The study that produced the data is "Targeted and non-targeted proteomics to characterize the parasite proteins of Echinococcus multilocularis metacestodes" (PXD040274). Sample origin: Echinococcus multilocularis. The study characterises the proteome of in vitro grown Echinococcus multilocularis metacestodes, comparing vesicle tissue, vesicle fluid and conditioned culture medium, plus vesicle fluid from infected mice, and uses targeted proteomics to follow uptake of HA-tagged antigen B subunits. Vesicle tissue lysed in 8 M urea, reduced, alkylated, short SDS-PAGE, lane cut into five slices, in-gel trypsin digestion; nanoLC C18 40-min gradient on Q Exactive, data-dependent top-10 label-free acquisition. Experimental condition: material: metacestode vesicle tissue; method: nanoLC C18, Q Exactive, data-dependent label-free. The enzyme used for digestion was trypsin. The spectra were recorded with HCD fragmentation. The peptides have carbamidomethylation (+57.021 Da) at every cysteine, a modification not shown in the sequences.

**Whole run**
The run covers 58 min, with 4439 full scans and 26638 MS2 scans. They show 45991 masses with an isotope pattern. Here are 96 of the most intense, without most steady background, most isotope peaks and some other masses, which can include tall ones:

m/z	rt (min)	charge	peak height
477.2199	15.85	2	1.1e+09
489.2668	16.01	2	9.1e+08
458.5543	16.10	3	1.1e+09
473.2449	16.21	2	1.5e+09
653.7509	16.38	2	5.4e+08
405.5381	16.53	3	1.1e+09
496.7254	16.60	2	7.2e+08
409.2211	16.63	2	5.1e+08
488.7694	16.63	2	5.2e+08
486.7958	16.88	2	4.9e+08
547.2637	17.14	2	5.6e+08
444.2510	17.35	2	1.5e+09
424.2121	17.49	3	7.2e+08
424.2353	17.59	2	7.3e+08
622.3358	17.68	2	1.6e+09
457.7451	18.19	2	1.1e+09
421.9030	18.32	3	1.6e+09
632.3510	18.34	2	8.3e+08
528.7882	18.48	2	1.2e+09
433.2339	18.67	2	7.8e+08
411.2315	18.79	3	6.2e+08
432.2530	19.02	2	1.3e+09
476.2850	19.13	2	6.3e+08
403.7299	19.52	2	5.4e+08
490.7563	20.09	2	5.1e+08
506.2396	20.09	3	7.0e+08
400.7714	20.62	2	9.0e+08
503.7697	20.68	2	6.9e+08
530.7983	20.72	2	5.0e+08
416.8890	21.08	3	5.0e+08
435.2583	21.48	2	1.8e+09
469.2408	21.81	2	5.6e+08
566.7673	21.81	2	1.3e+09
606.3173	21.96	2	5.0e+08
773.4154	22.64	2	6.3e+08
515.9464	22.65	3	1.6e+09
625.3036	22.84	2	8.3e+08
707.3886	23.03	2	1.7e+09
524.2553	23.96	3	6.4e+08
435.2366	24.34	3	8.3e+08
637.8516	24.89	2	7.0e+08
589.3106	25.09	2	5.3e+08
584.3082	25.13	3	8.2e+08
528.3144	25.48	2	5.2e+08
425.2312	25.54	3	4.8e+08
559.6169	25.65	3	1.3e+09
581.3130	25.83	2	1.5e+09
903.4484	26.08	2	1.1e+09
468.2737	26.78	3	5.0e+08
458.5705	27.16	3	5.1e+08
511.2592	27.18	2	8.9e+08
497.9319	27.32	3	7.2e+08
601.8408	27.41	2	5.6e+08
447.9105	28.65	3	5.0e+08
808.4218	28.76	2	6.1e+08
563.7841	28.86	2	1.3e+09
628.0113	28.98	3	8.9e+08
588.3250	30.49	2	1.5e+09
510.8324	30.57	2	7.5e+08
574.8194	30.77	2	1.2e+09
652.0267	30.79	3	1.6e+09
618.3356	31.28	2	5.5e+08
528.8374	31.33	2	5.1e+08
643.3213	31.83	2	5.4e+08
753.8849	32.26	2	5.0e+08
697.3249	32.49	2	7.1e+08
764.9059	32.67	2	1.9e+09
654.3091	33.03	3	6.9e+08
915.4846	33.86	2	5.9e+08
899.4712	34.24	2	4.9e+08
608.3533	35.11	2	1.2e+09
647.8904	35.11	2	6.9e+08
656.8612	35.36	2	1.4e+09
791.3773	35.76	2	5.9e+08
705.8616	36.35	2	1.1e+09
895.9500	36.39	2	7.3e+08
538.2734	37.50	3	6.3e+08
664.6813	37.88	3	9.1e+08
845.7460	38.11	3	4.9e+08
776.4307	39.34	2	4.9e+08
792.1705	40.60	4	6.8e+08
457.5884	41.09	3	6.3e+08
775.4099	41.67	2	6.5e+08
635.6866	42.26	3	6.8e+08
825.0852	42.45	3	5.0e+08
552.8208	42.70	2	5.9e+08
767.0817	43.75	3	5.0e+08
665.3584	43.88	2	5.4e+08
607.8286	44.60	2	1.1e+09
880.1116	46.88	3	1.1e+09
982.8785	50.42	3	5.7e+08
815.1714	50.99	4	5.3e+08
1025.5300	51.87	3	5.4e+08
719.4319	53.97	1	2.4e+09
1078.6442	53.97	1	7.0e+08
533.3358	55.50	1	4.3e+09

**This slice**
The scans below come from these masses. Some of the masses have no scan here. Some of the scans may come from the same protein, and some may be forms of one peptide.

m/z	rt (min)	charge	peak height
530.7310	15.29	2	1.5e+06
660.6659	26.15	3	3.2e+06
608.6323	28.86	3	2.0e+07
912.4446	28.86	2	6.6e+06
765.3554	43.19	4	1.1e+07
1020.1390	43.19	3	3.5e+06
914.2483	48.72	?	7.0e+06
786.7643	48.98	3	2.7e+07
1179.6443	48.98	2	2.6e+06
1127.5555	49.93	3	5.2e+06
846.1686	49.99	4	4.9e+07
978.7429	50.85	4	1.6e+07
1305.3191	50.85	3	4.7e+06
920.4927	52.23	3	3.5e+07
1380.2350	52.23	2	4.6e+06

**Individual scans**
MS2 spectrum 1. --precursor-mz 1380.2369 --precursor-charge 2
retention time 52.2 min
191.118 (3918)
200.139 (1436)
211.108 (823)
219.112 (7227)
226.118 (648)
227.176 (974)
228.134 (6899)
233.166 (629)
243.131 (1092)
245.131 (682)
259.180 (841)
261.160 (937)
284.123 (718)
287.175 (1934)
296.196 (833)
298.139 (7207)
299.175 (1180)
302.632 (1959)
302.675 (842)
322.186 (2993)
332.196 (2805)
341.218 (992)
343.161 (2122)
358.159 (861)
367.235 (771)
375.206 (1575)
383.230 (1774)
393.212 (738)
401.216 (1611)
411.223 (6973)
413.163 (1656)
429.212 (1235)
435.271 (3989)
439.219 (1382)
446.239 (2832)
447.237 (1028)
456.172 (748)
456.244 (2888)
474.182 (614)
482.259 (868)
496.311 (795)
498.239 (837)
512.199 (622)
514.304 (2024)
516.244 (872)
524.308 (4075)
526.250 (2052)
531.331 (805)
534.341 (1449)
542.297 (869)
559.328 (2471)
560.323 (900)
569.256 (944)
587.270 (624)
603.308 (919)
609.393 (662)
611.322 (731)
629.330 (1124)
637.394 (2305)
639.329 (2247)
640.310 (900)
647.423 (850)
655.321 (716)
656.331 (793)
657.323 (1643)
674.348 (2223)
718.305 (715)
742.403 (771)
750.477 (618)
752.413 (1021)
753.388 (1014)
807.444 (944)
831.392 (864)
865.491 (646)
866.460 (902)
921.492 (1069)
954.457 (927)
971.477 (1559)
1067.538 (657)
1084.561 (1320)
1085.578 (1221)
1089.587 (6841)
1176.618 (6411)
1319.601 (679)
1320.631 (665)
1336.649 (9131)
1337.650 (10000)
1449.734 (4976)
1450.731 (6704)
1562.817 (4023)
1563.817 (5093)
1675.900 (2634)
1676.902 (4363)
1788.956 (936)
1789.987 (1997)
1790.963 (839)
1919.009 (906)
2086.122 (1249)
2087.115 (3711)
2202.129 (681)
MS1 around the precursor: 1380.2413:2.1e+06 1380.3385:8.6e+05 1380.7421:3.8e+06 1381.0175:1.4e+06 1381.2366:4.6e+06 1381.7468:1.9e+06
Putative peptide: AFLNLDPAEIILLCSPANCLVIFR
How sure: 99%
Next best: none
From: Hypothetical transcript (EmuJ_000097300, A0A087VYE7)
Interpreted peaks: 322.19 = y2+; 435.27 = y3+; 534.34 = y4+; 647.42 = y5+; 921.49 = y7+; 1089.59 = y9+; 1176.62 = y10+; 1336.65 = y11+; 1449.73 = y12+; 1562.82 = y13+; 1675.90 = y14+; 2086.12 = y18+; 219.11 = b2+; 332.20 = b3+; 446.24 = b4+; 559.33 = b5+; 674.35 = b6+; 971.48 = b9+; 1084.56 = b10+; 429.21 = b4-NH3+; 542.30 = b5-NH3+; 657.32 = b6-NH3+; 753.39 = b7-H2O+; 954.46 = b9-NH3+; 1067.54 = b10-NH3+; 191.12 = a2+; 531.33 = a5+; 284.12 = int DPA; 298.14 = int PAE; 341.22 = int LNL; 343.16 = int NLD; 411.22 = int PAEI; 456.24 = int LNLD; 524.31 = int PAEII; 637.39 = int PAEIIL; 655.32 = int PANCLV; 1337.65 = y11+ isotope; 1450.73 = y12+ isotope; 1563.82 = y13+ isotope; 1676.90 = y14+ isotope

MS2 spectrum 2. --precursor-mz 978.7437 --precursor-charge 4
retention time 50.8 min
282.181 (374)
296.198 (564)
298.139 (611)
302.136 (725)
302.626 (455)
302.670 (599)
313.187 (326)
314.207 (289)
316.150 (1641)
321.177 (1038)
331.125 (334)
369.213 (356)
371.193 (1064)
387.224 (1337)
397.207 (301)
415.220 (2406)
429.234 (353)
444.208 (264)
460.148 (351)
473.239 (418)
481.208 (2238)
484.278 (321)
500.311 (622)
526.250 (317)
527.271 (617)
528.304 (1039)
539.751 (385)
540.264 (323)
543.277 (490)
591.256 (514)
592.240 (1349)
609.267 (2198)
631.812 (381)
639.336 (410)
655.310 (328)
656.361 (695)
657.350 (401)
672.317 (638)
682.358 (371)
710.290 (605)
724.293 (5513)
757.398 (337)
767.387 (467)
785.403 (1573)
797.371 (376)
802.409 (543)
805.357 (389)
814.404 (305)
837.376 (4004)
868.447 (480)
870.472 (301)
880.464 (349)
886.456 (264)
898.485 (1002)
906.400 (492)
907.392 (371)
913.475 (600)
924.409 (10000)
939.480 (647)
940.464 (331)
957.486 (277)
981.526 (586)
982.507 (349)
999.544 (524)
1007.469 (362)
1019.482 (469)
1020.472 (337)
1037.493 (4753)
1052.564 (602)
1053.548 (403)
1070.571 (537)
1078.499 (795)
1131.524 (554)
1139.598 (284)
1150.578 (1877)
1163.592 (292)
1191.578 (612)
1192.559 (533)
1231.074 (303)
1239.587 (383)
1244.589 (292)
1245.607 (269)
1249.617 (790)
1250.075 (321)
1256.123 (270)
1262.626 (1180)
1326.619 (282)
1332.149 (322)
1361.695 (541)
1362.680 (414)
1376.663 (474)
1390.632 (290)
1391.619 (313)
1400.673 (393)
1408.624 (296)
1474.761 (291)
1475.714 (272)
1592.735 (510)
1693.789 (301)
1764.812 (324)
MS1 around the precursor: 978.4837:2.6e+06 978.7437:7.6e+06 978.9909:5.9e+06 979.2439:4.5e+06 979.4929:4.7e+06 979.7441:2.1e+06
Putative peptide: LSDVIQELTASENPSCDIHPSIALAVLLSIDQCSSK as its M+1 isotope
How sure: 98%
Next best: none
From: Hypothetical transcript (EmuJ_000097300, A0A087VYE7)
Interpreted peaks: 321.18 = y3+; 481.21 = y4+; 609.27 = y5+; 724.29 = y6+; 837.38 = y7+; 924.41 = y8+; 1037.49 = y9+; 1150.58 = y10+; 1256.12 = y23++; 316.15 = b3+; 415.22 = b4+; 528.30 = b5+; 656.36 = b6+; 785.40 = b7+; 898.49 = b8+; 999.54 = b9+; 1070.57 = b10+; 1239.59 = b23++; 591.26 = y5-H2O+; 592.24 = y5-NH3+; 906.40 = y8-H2O+; 1019.48 = y9-H2O+; 1020.47 = y9-NH3+; 298.14 = b3-H2O+; 397.21 = b4-H2O+; 639.34 = b6-NH3+; 767.39 = b7-H2O+; 981.53 = b9-H2O+; 982.51 = b9-NH3+; 1052.56 = b10-H2O+; 1053.55 = b10-NH3+; 1139.60 = b11-H2O+; 1231.07 = b23-NH3++; 387.22 = a4+; 500.31 = a5+; 296.20 = int LLS-H2O; 302.14 = int SDV; 314.21 = int LLS; 331.13 = int SEN; 369.21 = int PSIA; 371.19 = int IQE; 429.23 = int LSID; 444.21 = int SIDQ; 460.15 = int PSCD; 484.28 = int IQEL; 710.29 = int PSCDIH

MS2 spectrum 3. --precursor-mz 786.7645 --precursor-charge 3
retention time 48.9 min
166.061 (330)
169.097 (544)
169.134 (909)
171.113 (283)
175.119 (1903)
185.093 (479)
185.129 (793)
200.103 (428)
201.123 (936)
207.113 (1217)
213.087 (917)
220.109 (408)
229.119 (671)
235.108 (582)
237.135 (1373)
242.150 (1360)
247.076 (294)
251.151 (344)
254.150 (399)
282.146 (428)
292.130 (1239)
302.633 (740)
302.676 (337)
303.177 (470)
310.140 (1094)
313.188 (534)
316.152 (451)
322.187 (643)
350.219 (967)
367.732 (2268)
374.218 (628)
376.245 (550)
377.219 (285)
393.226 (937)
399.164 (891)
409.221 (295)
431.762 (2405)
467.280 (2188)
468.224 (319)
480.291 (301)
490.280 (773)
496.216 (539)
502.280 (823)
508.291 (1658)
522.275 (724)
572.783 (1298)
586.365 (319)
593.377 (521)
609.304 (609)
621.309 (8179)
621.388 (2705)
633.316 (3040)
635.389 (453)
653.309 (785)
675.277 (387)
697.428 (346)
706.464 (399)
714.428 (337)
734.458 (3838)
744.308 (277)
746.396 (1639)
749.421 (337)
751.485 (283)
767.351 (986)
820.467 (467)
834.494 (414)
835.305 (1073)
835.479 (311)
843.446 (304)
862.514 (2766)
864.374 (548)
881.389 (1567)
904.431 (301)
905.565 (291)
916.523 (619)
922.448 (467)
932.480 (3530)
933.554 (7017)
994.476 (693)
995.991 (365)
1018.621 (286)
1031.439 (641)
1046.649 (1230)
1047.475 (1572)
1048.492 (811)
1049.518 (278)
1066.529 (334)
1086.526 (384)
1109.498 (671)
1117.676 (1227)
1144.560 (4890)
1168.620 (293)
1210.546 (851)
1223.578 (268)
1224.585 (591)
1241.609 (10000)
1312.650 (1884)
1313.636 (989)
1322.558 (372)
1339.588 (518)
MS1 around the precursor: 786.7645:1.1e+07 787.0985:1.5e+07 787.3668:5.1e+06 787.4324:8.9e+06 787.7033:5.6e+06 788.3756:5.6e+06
Putative peptide: VHLSALLQAIAPPDWIMQAGAR
How sure: 99%
Next best: none
From: Hypothetical transcript (EmuJ_000097300, A0A087VYE7)
Interpreted peaks: 175.12 = y1+; 303.18 = y3+; 374.22 = y4+; 502.28 = y5+; 633.32 = y6+; 746.40 = y7+; 932.48 = y8+; 1144.56 = y10+; 572.78 = y10++; 1241.61 = y11+; 621.31 = y11++; 1312.65 = y12+; 237.14 = b2+; 350.22 = b3+; 508.29 = b5+; 734.46 = b7+; 367.73 = b7++; 862.51 = b8+; 431.76 = b8++; 933.55 = b9+; 467.28 = b9++; 1117.68 = b11+; 1224.59 = y11-NH3+; 490.28 = b5-H2O+; 916.52 = b9-NH3+; 480.29 = a5+; 706.46 = a7+; 905.57 = a9+; 169.10 = int AP; 185.09 = int PD-CO; 185.13 = int AL; 200.10 = int QA; 201.12 = int LS; 213.09 = int PD; 242.15 = int LQ; 251.15 = int HL; 310.14 = int PPD; 313.19 = int LQA; 399.16 = int PDW; 409.22 = int HLSA; 496.22 = int PPDW; 609.30 = int PPDWI

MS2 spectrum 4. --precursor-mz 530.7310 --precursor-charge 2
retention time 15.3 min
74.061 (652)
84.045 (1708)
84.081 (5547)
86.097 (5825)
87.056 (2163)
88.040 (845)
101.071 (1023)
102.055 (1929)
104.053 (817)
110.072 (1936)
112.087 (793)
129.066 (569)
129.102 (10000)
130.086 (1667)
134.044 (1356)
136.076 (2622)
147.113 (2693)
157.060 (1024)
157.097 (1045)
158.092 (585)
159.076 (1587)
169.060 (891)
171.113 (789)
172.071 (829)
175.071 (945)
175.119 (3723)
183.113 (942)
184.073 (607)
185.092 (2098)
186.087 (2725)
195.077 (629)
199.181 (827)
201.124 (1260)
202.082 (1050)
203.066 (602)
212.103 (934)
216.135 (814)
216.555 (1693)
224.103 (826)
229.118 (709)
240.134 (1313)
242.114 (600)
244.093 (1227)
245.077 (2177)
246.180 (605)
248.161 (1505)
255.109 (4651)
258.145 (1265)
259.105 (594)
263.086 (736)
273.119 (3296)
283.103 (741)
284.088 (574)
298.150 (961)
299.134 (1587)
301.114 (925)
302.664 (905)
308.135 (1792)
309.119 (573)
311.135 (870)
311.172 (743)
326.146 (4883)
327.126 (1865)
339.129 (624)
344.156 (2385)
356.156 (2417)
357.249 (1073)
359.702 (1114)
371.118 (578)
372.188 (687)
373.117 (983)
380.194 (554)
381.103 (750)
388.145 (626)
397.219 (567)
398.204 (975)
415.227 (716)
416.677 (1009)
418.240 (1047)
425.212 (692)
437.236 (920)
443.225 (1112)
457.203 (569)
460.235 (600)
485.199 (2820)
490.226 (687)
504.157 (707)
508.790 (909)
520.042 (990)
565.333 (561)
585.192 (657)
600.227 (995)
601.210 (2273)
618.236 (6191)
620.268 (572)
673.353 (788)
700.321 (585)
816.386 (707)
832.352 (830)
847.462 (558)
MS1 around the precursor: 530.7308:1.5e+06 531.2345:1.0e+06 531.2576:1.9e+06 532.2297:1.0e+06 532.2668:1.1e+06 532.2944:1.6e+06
Putative peptide: ANSAVPSGNED
How sure: 99%
Next best: none
From: Hypothetical transcript (EmuJ_000097300, A0A087VYE7)
Interpreted peaks: 134.04 = y1+; 263.09 = y2+; 618.24 = y6+; 186.09 = b2+; 273.12 = b3+; 344.16 = b4+; 443.23 = b5+; 245.08 = y2-H2O+; 504.16 = y5-NH3+; 600.23 = y6-H2O+; 601.21 = y6-NH3+; 169.06 = b2-NH3+; 255.11 = b3-H2O+; 326.15 = b4-H2O+; 327.13 = b4-NH3+; 425.21 = b5-H2O+; 158.09 = a2+; 415.23 = a5+; 224.10 = int PSG-H2O; 240.13 = int SAV-H2O; 242.11 = int PSG; 258.15 = int SAV; 259.11 = int SGN; 283.10 = int GNE-H2O; 301.11 = int GNE; 356.16 = int PSGN; 372.19 = int NSAV; 388.15 = int SGNE; 485.20 = int PSGNE; 84.05 = immonium E-H2O; 87.06 = immonium N; 88.04 = immonium D; 102.06 = immonium E

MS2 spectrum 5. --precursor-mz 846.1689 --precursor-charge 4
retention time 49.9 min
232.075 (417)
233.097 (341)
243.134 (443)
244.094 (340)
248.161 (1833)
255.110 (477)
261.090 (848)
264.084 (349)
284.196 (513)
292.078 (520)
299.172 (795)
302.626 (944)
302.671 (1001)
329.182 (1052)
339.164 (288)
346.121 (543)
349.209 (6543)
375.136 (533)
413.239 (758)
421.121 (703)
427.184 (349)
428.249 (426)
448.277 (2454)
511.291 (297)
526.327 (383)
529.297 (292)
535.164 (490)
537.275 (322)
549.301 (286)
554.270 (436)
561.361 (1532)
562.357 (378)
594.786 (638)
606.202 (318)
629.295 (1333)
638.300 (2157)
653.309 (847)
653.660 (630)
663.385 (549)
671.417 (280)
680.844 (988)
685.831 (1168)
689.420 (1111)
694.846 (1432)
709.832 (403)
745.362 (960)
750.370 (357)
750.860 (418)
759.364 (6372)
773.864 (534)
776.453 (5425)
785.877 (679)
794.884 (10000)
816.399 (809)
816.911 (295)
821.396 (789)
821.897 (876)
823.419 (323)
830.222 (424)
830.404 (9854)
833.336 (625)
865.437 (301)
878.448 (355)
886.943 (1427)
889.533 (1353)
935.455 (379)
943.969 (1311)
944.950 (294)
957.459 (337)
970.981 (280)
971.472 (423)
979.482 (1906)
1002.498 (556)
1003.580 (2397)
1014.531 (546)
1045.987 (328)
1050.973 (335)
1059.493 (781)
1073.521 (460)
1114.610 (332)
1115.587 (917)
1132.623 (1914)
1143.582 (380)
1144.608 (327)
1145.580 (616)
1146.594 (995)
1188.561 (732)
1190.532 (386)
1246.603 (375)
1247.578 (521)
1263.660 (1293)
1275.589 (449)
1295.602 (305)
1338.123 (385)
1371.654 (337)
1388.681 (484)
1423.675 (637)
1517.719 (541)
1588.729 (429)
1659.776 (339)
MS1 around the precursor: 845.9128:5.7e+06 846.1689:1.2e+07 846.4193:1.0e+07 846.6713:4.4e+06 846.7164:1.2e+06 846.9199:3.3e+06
Putative peptide: GLLELHSDHADSLEAAINACMENLSQLVTTK as its M+1 isotope
How sure: 99%
Next best: none
From: Hypothetical transcript (EmuJ_000097300, A0A087VYE7)
Interpreted peaks: 248.16 = y2+; 349.21 = y3+; 448.28 = y4+; 561.36 = y5+; 689.42 = y6+; 776.45 = y7+; 889.53 = y8+; 1003.58 = y9+; 1132.62 = y10+; 1263.66 = y11+; 1423.68 = y12+; 284.20 = b3+; 413.24 = b4+; 526.33 = b5+; 663.39 = b6+; 865.44 = b8+; 1002.50 = b9+; 1073.52 = b10+; 537.28 = b10++; 1188.56 = b11+; 594.79 = b11++; 1275.59 = b12+; 638.30 = b12++; 1388.68 = b13+; 694.85 = b13++; 1517.72 = b14+; 759.36 = b14++; 794.88 = b15++; 1659.78 = b16+; 830.40 = b16++; 886.94 = b17++; 943.97 = b18++; 979.48 = b19++; 1059.49 = b20++; 671.42 = y6-H2O+; 1114.61 = y10-H2O+; 1115.59 = y10-NH3+; 629.30 = b12-H2O++; 685.83 = b13-H2O++; 750.37 = b14-H2O++; 785.88 = b15-H2O++; 821.40 = b16-H2O++; 935.46 = b18-NH3++; 970.98 = b19-NH3++; 1050.97 = b20-NH3++; 1338.12 = b25-NH3++; 232.08 = int AC; 233.10 = int ME-CO; 243.13 = int LE; 244.09 = int EN; 261.09 = int ME; 264.08 = int CM-CO; 292.08 = int CM; 299.17 = int AIN; 329.18 = int LSQ; 346.12 = int NAC; 375.14 = int MEN; 421.12 = int CME; 428.25 = int SQLV; 535.16 = int CMEN; 821.90 = b16-H2O++ isotope

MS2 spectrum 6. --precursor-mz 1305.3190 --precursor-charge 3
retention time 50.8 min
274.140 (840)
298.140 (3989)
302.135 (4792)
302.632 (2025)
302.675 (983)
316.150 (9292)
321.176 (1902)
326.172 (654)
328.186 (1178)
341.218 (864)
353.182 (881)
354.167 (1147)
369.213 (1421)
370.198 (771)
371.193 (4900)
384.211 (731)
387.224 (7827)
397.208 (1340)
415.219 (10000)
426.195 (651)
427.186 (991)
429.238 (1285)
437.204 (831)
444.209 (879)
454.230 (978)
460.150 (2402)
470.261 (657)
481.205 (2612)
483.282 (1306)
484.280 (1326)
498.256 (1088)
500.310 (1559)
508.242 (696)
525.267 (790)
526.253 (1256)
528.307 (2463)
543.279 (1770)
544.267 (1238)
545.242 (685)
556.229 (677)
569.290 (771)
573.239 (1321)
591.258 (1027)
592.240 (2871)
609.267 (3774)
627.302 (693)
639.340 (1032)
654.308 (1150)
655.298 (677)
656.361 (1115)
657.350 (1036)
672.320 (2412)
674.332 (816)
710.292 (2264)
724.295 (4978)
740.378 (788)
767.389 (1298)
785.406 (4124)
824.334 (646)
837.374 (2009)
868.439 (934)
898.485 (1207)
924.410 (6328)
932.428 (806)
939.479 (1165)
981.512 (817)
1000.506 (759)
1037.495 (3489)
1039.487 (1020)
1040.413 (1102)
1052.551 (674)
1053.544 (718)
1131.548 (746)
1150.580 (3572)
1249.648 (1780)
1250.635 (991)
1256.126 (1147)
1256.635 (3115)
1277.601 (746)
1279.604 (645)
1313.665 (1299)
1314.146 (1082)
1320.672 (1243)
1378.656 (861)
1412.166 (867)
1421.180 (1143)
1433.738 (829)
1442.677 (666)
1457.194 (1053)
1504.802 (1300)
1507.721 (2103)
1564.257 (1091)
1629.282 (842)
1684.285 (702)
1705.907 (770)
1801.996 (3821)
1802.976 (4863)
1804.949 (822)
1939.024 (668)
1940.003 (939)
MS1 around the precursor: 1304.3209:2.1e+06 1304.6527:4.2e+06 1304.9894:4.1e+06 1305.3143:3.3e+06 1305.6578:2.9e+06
Putative peptide: LSDVIQELTASEN(+0.98)PSCDIHPSIALAVLLSIDQCSSK as its M+2 isotope
How sure: 90%
Next best: none
From: Hypothetical transcript (EmuJ_000097300, A0A087VYE7)
Interpreted peaks: 321.18 = y3+; 481.21 = y4+; 609.27 = y5+; 724.30 = y6+; 837.37 = y7+; 924.41 = y8+; 1037.50 = y9+; 1150.58 = y10+; 1249.65 = y11+; 1320.67 = y12+; 1504.80 = y14+; 1802.00 = y17+; 1939.02 = y18+; 1256.13 = y23++; 1313.67 = y24++; 1457.19 = y27++; 1507.72 = y28++; 1564.26 = y29++; 316.15 = b3+; 415.22 = b4+; 528.31 = b5+; 656.36 = b6+; 785.41 = b7+; 898.49 = b8+; 591.26 = y5-H2O+; 592.24 = y5-NH3+; 1684.29 = y31-NH3++; 298.14 = b3-H2O+; 397.21 = b4-H2O+; 639.34 = b6-NH3+; 767.39 = b7-H2O+; 981.51 = b9-H2O+; 1052.55 = b10-H2O+; 1053.54 = b10-NH3+; 387.22 = a4+; 500.31 = a5+; 302.14 = int SDV; 328.19 = int DVI; 341.22 = int VIQ; 353.18 = int IQE-H2O; 369.21 = int PSIA; 371.19 = int IQE; 429.24 = int LSID; 444.21 = int SIDQ; 460.15 = int N(+0.98)PSC; 470.26 = int VIQE; 484.28 = int IQEL; 710.29 = int PSCDIH; 1256.64 = y23++ isotope

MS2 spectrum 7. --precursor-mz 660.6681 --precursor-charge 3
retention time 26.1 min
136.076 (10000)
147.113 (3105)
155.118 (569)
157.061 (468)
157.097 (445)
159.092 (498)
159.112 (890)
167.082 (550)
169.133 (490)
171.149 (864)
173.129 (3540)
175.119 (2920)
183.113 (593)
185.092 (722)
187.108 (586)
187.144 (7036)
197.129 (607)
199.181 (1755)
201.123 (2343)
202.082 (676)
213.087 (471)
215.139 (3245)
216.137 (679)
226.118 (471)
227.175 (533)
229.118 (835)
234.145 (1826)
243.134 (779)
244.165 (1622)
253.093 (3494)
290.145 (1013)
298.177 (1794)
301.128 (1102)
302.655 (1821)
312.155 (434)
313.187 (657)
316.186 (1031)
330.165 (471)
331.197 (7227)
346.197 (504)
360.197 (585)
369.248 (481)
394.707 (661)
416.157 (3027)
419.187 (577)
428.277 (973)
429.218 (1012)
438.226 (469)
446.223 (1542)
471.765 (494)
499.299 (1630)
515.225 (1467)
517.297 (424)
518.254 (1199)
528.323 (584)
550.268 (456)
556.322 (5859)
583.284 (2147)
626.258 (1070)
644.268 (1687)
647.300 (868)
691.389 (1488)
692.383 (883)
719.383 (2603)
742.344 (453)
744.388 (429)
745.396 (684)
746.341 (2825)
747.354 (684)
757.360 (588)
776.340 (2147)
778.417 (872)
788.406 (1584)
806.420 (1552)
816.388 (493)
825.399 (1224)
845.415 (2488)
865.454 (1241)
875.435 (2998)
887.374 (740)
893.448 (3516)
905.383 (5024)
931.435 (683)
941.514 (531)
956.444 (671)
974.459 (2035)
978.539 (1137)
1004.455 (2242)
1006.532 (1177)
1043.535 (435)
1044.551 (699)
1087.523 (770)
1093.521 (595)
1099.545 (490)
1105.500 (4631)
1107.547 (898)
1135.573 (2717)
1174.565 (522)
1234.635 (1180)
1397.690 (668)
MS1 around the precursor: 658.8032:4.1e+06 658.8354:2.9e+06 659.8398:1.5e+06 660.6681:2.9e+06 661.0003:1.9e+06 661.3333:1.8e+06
Putative peptide: RGTLAGYSSLEVYHDPSK
How sure: 99%
Next best: none
From: Hypothetical transcript (EmuJ_000097300, A0A087VYE7)
Interpreted peaks: 147.11 = y1+; 234.15 = y2+; 331.20 = y3+; 446.22 = y4+; 583.28 = y5+; 746.34 = y6+; 845.42 = y7+; 974.46 = y8+; 1174.57 = y10+; 499.30 = b5+; 556.32 = b6+; 719.38 = b7+; 360.20 = b7++; 806.42 = b8+; 893.45 = b9+; 1006.53 = b10+; 1135.57 = b11+; 1234.64 = b12+; 825.40 = b15++; 216.14 = y2-H2O+; 313.19 = y3-H2O+; 157.10 = y3-H2O++; 956.44 = y8-H2O+; 788.41 = b8-H2O+; 394.71 = b8-H2O++; 875.44 = b9-H2O+; 438.23 = b9-H2O++; 816.39 = b15-H2O++; 528.32 = a6+; 691.39 = a7+; 778.42 = a8+; 865.45 = a9+; 978.54 = a10+; 167.08 = int PS-H2O; 173.13 = int SL-CO; 183.11 = int SL-H2O; 185.09 = int PS; 187.14 = int TL-CO; 197.13 = int TL-H2O; 201.12 = int SL; 213.09 = int DP; 215.14 = int TL; 229.12 = int EV; 243.13 = int LE; 253.09 = int HD; 301.13 = int YH; 312.16 = int SLE-H2O; 330.17 = int SLE; 416.16 = int YHD; 515.23 = int VYHD; 136.08 = immonium Y

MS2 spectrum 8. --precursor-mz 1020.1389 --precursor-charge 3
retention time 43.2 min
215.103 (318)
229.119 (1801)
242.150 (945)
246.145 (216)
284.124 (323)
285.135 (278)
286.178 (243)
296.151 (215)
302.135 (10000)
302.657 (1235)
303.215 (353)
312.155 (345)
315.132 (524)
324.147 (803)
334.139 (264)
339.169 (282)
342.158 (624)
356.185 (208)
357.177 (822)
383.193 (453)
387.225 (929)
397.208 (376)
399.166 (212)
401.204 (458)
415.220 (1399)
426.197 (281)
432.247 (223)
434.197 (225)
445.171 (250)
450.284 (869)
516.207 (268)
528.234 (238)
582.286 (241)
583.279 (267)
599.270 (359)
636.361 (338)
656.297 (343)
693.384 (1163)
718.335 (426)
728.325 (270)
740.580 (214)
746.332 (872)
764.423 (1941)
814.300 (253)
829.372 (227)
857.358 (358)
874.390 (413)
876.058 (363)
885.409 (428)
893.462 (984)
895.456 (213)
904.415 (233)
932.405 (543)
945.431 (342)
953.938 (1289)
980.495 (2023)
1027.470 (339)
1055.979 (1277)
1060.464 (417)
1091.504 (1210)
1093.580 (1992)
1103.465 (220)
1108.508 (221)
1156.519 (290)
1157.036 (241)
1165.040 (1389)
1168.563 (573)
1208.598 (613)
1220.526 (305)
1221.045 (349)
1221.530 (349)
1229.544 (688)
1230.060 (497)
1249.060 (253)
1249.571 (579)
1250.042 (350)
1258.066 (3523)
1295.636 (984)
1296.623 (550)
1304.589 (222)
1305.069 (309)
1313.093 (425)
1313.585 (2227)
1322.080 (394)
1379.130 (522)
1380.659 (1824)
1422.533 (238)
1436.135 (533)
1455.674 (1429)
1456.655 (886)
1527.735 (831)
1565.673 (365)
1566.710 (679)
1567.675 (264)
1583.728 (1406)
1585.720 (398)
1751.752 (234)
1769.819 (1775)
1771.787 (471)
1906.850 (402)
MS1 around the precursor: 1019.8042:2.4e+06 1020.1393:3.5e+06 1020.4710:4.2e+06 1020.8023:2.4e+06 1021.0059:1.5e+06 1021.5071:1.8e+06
Putative peptide: SVDLQGEFAGFHWQCSDLSEAGWFKR as its M+1 isotope
How sure: 99%
Next best: none
From: Hypothetical transcript (EmuJ_000097300, A0A087VYE7)
Interpreted peaks: 303.22 = y2+; 450.28 = y3+; 636.36 = y4+; 693.38 = y5+; 764.42 = y6+; 893.46 = y7+; 980.50 = y8+; 1093.58 = y9+; 1208.60 = y10+; 1295.64 = y11+; 1455.67 = y12+; 728.33 = y12++; 1583.73 = y13+; 1769.82 = y14+; 885.41 = y14++; 1906.85 = y15+; 953.94 = y15++; 1027.47 = y16++; 1055.98 = y17++; 1091.50 = y18++; 1165.04 = y19++; 1229.54 = y20++; 1258.07 = y21++; 1322.08 = y22++; 1436.14 = y24++; 302.14 = b3+; 415.22 = b4+; 1566.71 = y13-NH3+; 945.43 = y15-NH3++; 1156.52 = y19-NH3++; 1221.05 = y20-NH3++; 1249.06 = y21-H2O++; 1249.57 = y21-NH3++; 1313.09 = y22-H2O++; 1313.59 = y22-NH3++; 284.12 = b3-H2O+; 397.21 = b4-H2O+; 582.29 = b6-H2O+; 583.28 = b6-NH3+; 1456.66 = b13-H2O+; 1585.72 = b14-NH3+; 387.23 = a4+; 215.10 = int VD; 229.12 = int DL; 242.15 = int LQ; 285.14 = int FH; 296.15 = int HW-CO; 315.13 = int QGE; 324.15 = int HW; 334.14 = int GEF; 342.16 = int GFH; 357.18 = int DLQ; 401.20 = int LSEA; 528.23 = int GFHW; 599.27 = int FHWQ

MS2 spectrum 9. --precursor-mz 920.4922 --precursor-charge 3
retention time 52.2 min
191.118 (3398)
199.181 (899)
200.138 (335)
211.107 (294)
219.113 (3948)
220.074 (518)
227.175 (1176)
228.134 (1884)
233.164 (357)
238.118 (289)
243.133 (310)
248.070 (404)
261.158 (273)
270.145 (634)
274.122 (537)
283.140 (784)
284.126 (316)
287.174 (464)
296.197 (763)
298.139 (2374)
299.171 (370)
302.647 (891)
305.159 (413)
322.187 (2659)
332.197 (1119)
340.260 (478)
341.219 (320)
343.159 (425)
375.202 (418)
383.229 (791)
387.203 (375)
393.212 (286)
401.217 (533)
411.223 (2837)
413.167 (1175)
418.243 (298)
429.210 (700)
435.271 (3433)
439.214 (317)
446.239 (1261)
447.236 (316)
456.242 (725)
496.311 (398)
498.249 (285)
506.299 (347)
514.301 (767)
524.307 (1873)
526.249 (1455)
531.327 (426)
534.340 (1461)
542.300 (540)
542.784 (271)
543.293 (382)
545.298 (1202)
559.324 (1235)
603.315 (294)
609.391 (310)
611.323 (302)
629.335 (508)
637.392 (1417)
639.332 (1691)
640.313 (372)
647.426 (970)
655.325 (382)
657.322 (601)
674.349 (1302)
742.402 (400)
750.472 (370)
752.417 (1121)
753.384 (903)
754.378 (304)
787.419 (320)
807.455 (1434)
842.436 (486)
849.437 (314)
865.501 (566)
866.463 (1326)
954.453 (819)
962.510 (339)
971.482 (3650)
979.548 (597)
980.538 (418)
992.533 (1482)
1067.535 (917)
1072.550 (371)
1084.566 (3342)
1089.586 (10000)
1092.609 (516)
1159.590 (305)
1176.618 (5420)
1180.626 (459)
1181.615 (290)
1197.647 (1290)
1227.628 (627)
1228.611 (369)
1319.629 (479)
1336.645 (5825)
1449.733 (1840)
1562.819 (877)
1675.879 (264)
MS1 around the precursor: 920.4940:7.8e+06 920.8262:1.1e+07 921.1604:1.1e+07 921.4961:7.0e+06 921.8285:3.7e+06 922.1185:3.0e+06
Same neutral mass as scan 1, in a different charge state and at about the same time. Recurring here: scan 1's y3+, y4+, y5+, y9+, y10+, y11+, y12+ and y13+.
Putative peptide: AFLNLDPAEIILLCSPANCLVIFR
How sure: 99%
Next best: none
From: Hypothetical transcript (EmuJ_000097300, A0A087VYE7)
Interpreted peaks: 322.19 = y2+; 435.27 = y3+; 534.34 = y4+; 647.43 = y5+; 807.46 = y6+; 992.53 = y8+; 1089.59 = y9+; 545.30 = y9++; 1176.62 = y10+; 1336.65 = y11+; 1449.73 = y12+; 1562.82 = y13+; 219.11 = b2+; 332.20 = b3+; 446.24 = b4+; 559.32 = b5+; 674.35 = b6+; 842.44 = b8+; 971.48 = b9+; 1084.57 = b10+; 1197.65 = b11+; 305.16 = y2-NH3+; 418.24 = y3-NH3+; 1072.55 = y9-NH3+; 1159.59 = y10-NH3+; 1319.63 = y11-NH3+; 429.21 = b4-NH3+; 542.30 = b5-NH3+; 657.32 = b6-NH3+; 754.38 = b7-NH3+; 954.45 = b9-NH3+; 1067.54 = b10-NH3+; 1180.63 = b11-NH3+; 191.12 = a2+; 531.33 = a5+; 199.18 = int II-CO; 200.14 = int LN-CO; 220.07 = int CS-CO; 227.18 = int II; 228.13 = int LN; 233.16 = int FL-CO; 243.13 = int EI; 248.07 = int CS; 261.16 = int FL; 274.12 = int LC; 283.14 = int PAN; 284.13 = int DPA; 298.14 = int PAE; 340.26 = int IIL; 341.22 = int LNL; 343.16 = int NLD; 375.20 = int FLN; 387.20 = int LLC; 411.22 = int PAEI; 413.17 = int DPAE; 456.24 = int LNLD; 524.31 = int PAEII; 637.39 = int PAEIIL; 655.33 = int PANCLV

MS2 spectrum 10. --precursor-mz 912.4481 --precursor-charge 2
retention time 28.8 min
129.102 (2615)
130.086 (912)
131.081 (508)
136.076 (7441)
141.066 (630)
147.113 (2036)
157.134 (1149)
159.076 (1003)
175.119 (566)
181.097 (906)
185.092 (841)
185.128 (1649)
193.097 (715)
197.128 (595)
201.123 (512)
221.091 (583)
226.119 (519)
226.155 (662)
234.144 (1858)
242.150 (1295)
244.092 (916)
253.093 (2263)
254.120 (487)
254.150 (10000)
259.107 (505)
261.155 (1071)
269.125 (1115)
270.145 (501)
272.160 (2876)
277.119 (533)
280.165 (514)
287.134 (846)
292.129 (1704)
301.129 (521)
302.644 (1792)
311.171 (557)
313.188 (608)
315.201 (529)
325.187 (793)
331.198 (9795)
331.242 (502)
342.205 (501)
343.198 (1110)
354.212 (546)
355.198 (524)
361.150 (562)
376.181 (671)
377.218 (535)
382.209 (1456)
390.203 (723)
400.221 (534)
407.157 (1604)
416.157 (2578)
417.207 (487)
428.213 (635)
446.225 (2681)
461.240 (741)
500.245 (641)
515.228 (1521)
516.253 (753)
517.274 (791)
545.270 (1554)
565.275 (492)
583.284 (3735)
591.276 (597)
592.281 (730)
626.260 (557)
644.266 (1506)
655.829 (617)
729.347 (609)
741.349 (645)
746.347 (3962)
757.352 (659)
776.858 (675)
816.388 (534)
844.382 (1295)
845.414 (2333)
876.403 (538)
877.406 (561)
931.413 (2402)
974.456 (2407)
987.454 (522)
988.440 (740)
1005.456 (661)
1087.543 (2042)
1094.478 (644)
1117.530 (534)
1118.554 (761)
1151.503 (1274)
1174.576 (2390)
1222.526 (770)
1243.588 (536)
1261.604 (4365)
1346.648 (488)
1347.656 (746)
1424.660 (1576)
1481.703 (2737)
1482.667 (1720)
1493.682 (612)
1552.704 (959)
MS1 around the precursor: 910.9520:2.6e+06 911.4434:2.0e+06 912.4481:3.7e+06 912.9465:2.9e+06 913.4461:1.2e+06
Relative to scan 7, the neutral mass is about 156.10 Da lighter. The peaks in common include that scan's y2+, y3+, y4+, y5+, y6+, y7+, y8+ and y10+. Shifted by that mass: scan 7's b5+ to 343.20 (b4+ here), b6+ to 400.22 (b5+ here).
Putative peptide: GTLAGYSSLEVYHDPSK
How sure: 99%
Next best: none
From: Hypothetical transcript (EmuJ_000097300, A0A087VYE7)
Interpreted peaks: 147.11 = y1+; 234.14 = y2+; 331.20 = y3+; 446.23 = y4+; 583.28 = y5+; 746.35 = y6+; 845.41 = y7+; 974.46 = y8+; 1087.54 = y9+; 1174.58 = y10+; 1261.60 = y11+; 1424.66 = y12+; 1481.70 = y13+; 741.35 = y13++; 159.08 = b2+; 272.16 = b3+; 343.20 = b4+; 400.22 = b5+; 1493.68 = b14+; 129.10 = y1-H2O+; 130.09 = y1-NH3+; 313.19 = y3-H2O+; 428.21 = y4-H2O+; 565.28 = y5-H2O+; 1243.59 = y11-H2O+; 141.07 = b2-H2O+; 254.15 = b3-H2O+; 325.19 = b4-H2O+; 382.21 = b5-H2O+; 545.27 = b6-H2O+; 131.08 = a2+; 315.20 = a4+; 157.13 = int LA-CO; 185.09 = int PS; 185.13 = int LA; 193.10 = int GY-CO; 201.12 = int SL; 221.09 = int GY; 242.15 = int LAG; 253.09 = int HD; 292.13 = int AGY; 301.13 = int YH; 342.21 = int LEV; 416.16 = int YHD; 515.23 = int VYHD; 136.08 = immonium Y

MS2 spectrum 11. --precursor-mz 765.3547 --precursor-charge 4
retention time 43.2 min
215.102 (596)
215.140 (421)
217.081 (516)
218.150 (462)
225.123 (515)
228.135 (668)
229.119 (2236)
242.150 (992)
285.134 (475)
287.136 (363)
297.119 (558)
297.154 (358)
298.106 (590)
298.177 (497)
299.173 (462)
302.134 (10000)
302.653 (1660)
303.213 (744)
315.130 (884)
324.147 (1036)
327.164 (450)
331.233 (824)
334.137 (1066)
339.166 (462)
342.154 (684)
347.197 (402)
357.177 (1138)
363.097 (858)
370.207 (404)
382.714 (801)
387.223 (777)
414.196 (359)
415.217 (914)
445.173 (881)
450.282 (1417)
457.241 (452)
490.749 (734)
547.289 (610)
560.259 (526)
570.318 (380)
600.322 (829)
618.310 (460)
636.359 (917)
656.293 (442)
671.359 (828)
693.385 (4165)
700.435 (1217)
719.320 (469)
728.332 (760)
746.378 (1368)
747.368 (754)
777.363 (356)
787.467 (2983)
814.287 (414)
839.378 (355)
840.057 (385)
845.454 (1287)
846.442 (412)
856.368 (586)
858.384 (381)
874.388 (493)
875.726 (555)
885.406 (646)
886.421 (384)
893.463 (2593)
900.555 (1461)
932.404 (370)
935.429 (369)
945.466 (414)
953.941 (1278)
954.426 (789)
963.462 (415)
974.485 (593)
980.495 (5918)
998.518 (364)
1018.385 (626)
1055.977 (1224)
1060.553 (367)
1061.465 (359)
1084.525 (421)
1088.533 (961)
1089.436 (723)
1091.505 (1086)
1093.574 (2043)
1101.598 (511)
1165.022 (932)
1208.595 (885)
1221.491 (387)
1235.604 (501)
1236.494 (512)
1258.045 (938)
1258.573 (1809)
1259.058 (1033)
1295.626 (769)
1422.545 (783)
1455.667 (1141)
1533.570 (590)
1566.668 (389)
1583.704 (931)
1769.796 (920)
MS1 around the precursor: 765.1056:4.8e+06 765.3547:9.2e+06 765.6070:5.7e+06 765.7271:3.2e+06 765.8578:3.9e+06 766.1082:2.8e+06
Putative peptide: SVDLQGEFAGFHWQCSDLSEAGWFKR as its M+1 isotope
How sure: 99%
Next best: none
From: Hypothetical transcript (EmuJ_000097300, A0A087VYE7)
Interpreted peaks: 303.21 = y2+; 450.28 = y3+; 636.36 = y4+; 693.39 = y5+; 347.20 = y5++; 382.71 = y6++; 893.46 = y7+; 980.50 = y8+; 490.75 = y8++; 1093.57 = y9+; 547.29 = y9++; 1208.60 = y10+; 1295.63 = y11+; 1455.67 = y12+; 728.33 = y12++; 1583.70 = y13+; 1769.80 = y14+; 885.41 = y14++; 953.94 = y15++; 1055.98 = y17++; 1091.51 = y18++; 1165.02 = y19++; 1258.05 = y21++; 302.13 = b3+; 415.22 = b4+; 963.46 = y8-NH3+; 719.32 = y12-H2O++; 858.38 = b8-H2O+; 387.22 = a4+; 215.10 = int VD; 217.08 = int SE; 229.12 = int DL; 242.15 = int LQ; 285.13 = int FH; 297.12 = int QGE-H2O; 299.17 = int LQG; 315.13 = int QGE; 324.15 = int HW; 334.14 = int GEF; 342.15 = int GFH; 357.18 = int DLQ; 363.10 = int CSD; 414.20 = int DLQG

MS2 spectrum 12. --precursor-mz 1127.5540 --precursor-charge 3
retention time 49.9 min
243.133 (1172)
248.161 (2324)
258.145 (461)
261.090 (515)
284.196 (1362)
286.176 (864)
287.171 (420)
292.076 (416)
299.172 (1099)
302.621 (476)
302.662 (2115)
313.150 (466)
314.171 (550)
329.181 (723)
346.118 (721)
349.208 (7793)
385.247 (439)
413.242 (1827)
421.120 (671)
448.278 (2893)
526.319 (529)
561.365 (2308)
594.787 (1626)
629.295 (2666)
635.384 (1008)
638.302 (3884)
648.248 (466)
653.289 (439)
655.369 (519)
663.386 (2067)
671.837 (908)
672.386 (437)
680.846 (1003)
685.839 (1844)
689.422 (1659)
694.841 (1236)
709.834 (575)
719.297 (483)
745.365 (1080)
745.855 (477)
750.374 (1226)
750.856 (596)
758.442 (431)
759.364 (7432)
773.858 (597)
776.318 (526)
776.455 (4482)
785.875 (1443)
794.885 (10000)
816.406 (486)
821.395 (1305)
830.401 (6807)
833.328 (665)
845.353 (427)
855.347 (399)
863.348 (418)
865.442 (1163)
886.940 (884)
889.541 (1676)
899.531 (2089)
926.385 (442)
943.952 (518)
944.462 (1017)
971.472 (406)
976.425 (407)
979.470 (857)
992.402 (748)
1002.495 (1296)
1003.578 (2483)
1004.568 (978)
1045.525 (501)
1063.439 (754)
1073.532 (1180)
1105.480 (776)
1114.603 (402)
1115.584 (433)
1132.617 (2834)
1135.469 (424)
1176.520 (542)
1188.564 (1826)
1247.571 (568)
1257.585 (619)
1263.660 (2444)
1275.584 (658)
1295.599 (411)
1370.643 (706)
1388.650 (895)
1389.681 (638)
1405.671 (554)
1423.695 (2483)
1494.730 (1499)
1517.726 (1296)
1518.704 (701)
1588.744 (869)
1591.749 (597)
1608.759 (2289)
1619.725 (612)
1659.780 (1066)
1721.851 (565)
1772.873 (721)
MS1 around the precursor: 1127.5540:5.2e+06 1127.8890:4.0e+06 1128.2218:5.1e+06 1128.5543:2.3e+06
Putative peptide: GLLELHSDHADSLEAAINACMENLSQLVTTK
How sure: 99%
Next best: none
From: Hypothetical transcript (EmuJ_000097300, A0A087VYE7)
Interpreted peaks: 248.16 = y2+; 349.21 = y3+; 448.28 = y4+; 561.37 = y5+; 689.42 = y6+; 776.46 = y7+; 889.54 = y8+; 1003.58 = y9+; 1132.62 = y10+; 1263.66 = y11+; 1423.70 = y12+; 1494.73 = y13+; 1608.76 = y14+; 1721.85 = y15+; 284.20 = b3+; 413.24 = b4+; 526.32 = b5+; 663.39 = b6+; 865.44 = b8+; 1002.50 = b9+; 1073.53 = b10+; 1188.56 = b11+; 594.79 = b11++; 1275.58 = b12+; 638.30 = b12++; 694.84 = b13++; 1517.73 = b14+; 759.36 = b14++; 1588.74 = b15+; 794.89 = b15++; 1659.78 = b16+; 830.40 = b16++; 1772.87 = b17+; 886.94 = b17++; 943.95 = b18++; 979.47 = b19++; 672.39 = y6-NH3+; 758.44 = y7-H2O+; 1114.60 = y10-H2O+; 1115.58 = y10-NH3+; 1405.67 = y12-H2O+; 1591.75 = y14-NH3+; 1257.59 = b12-H2O+; 629.30 = b12-H2O++; 1370.64 = b13-H2O+; 685.84 = b13-H2O++; 750.37 = b14-H2O++; 785.88 = b15-H2O++; 821.40 = b16-H2O++; 385.25 = a4+; 635.38 = a6+; 243.13 = int LE; 261.09 = int ME; 292.08 = int CM; 299.17 = int AIN; 314.17 = int LEA; 329.18 = int LSQ; 346.12 = int NAC; 421.12 = int CME; 944.46 = b18++ isotope

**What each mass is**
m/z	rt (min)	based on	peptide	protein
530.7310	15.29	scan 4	ANSAVPSGNED	Hypothetical transcript (A0A087VYE7)
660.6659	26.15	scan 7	RGTLAGYSSLEVYHDPSK	Hypothetical transcript (A0A087VYE7)
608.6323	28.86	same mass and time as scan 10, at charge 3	GTLAGYSSLEVYHDPSK	Hypothetical transcript (A0A087VYE7)
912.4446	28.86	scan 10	GTLAGYSSLEVYHDPSK	Hypothetical transcript (A0A087VYE7)
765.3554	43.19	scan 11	SVDLQGEFAGFHWQCSDLSEAGWFKR as its M+1 isotope	Hypothetical transcript (A0A087VYE7)
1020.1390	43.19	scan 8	SVDLQGEFAGFHWQCSDLSEAGWFKR as its M+1 isotope	Hypothetical transcript (A0A087VYE7)
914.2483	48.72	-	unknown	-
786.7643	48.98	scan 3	VHLSALLQAIAPPDWIMQAGAR	Hypothetical transcript (A0A087VYE7)
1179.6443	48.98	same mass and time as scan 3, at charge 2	VHLSALLQAIAPPDWIMQAGAR	Hypothetical transcript (A0A087VYE7)
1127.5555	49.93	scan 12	GLLELHSDHADSLEAAINACMENLSQLVTTK	Hypothetical transcript (A0A087VYE7)
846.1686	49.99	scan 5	GLLELHSDHADSLEAAINACMENLSQLVTTK as its M+1 isotope	Hypothetical transcript (A0A087VYE7)
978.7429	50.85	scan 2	LSDVIQELTASENPSCDIHPSIALAVLLSIDQCSSK as its M+1 isotope	Hypothetical transcript (A0A087VYE7)
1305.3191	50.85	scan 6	LSDVIQELTASEN(+0.98)PSCDIHPSIALAVLLSIDQCSSK as its M+2 isotope	Hypothetical transcript (A0A087VYE7)
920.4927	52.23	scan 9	AFLNLDPAEIILLCSPANCLVIFR	Hypothetical transcript (A0A087VYE7)
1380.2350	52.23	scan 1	AFLNLDPAEIILLCSPANCLVIFR	Hypothetical transcript (A0A087VYE7)

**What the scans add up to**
- Scans 1, 2, 3, 4, 5, 6, 7, 8, 9, 10, 11 and 12: 8 peptides of Hypothetical transcript (EmuJ_000097300, A0A087VYE7). These scans cover residues 899-941, 1006-1041, 1052-1075, 1088-1140 and 1146-1156 of its 1156 residues.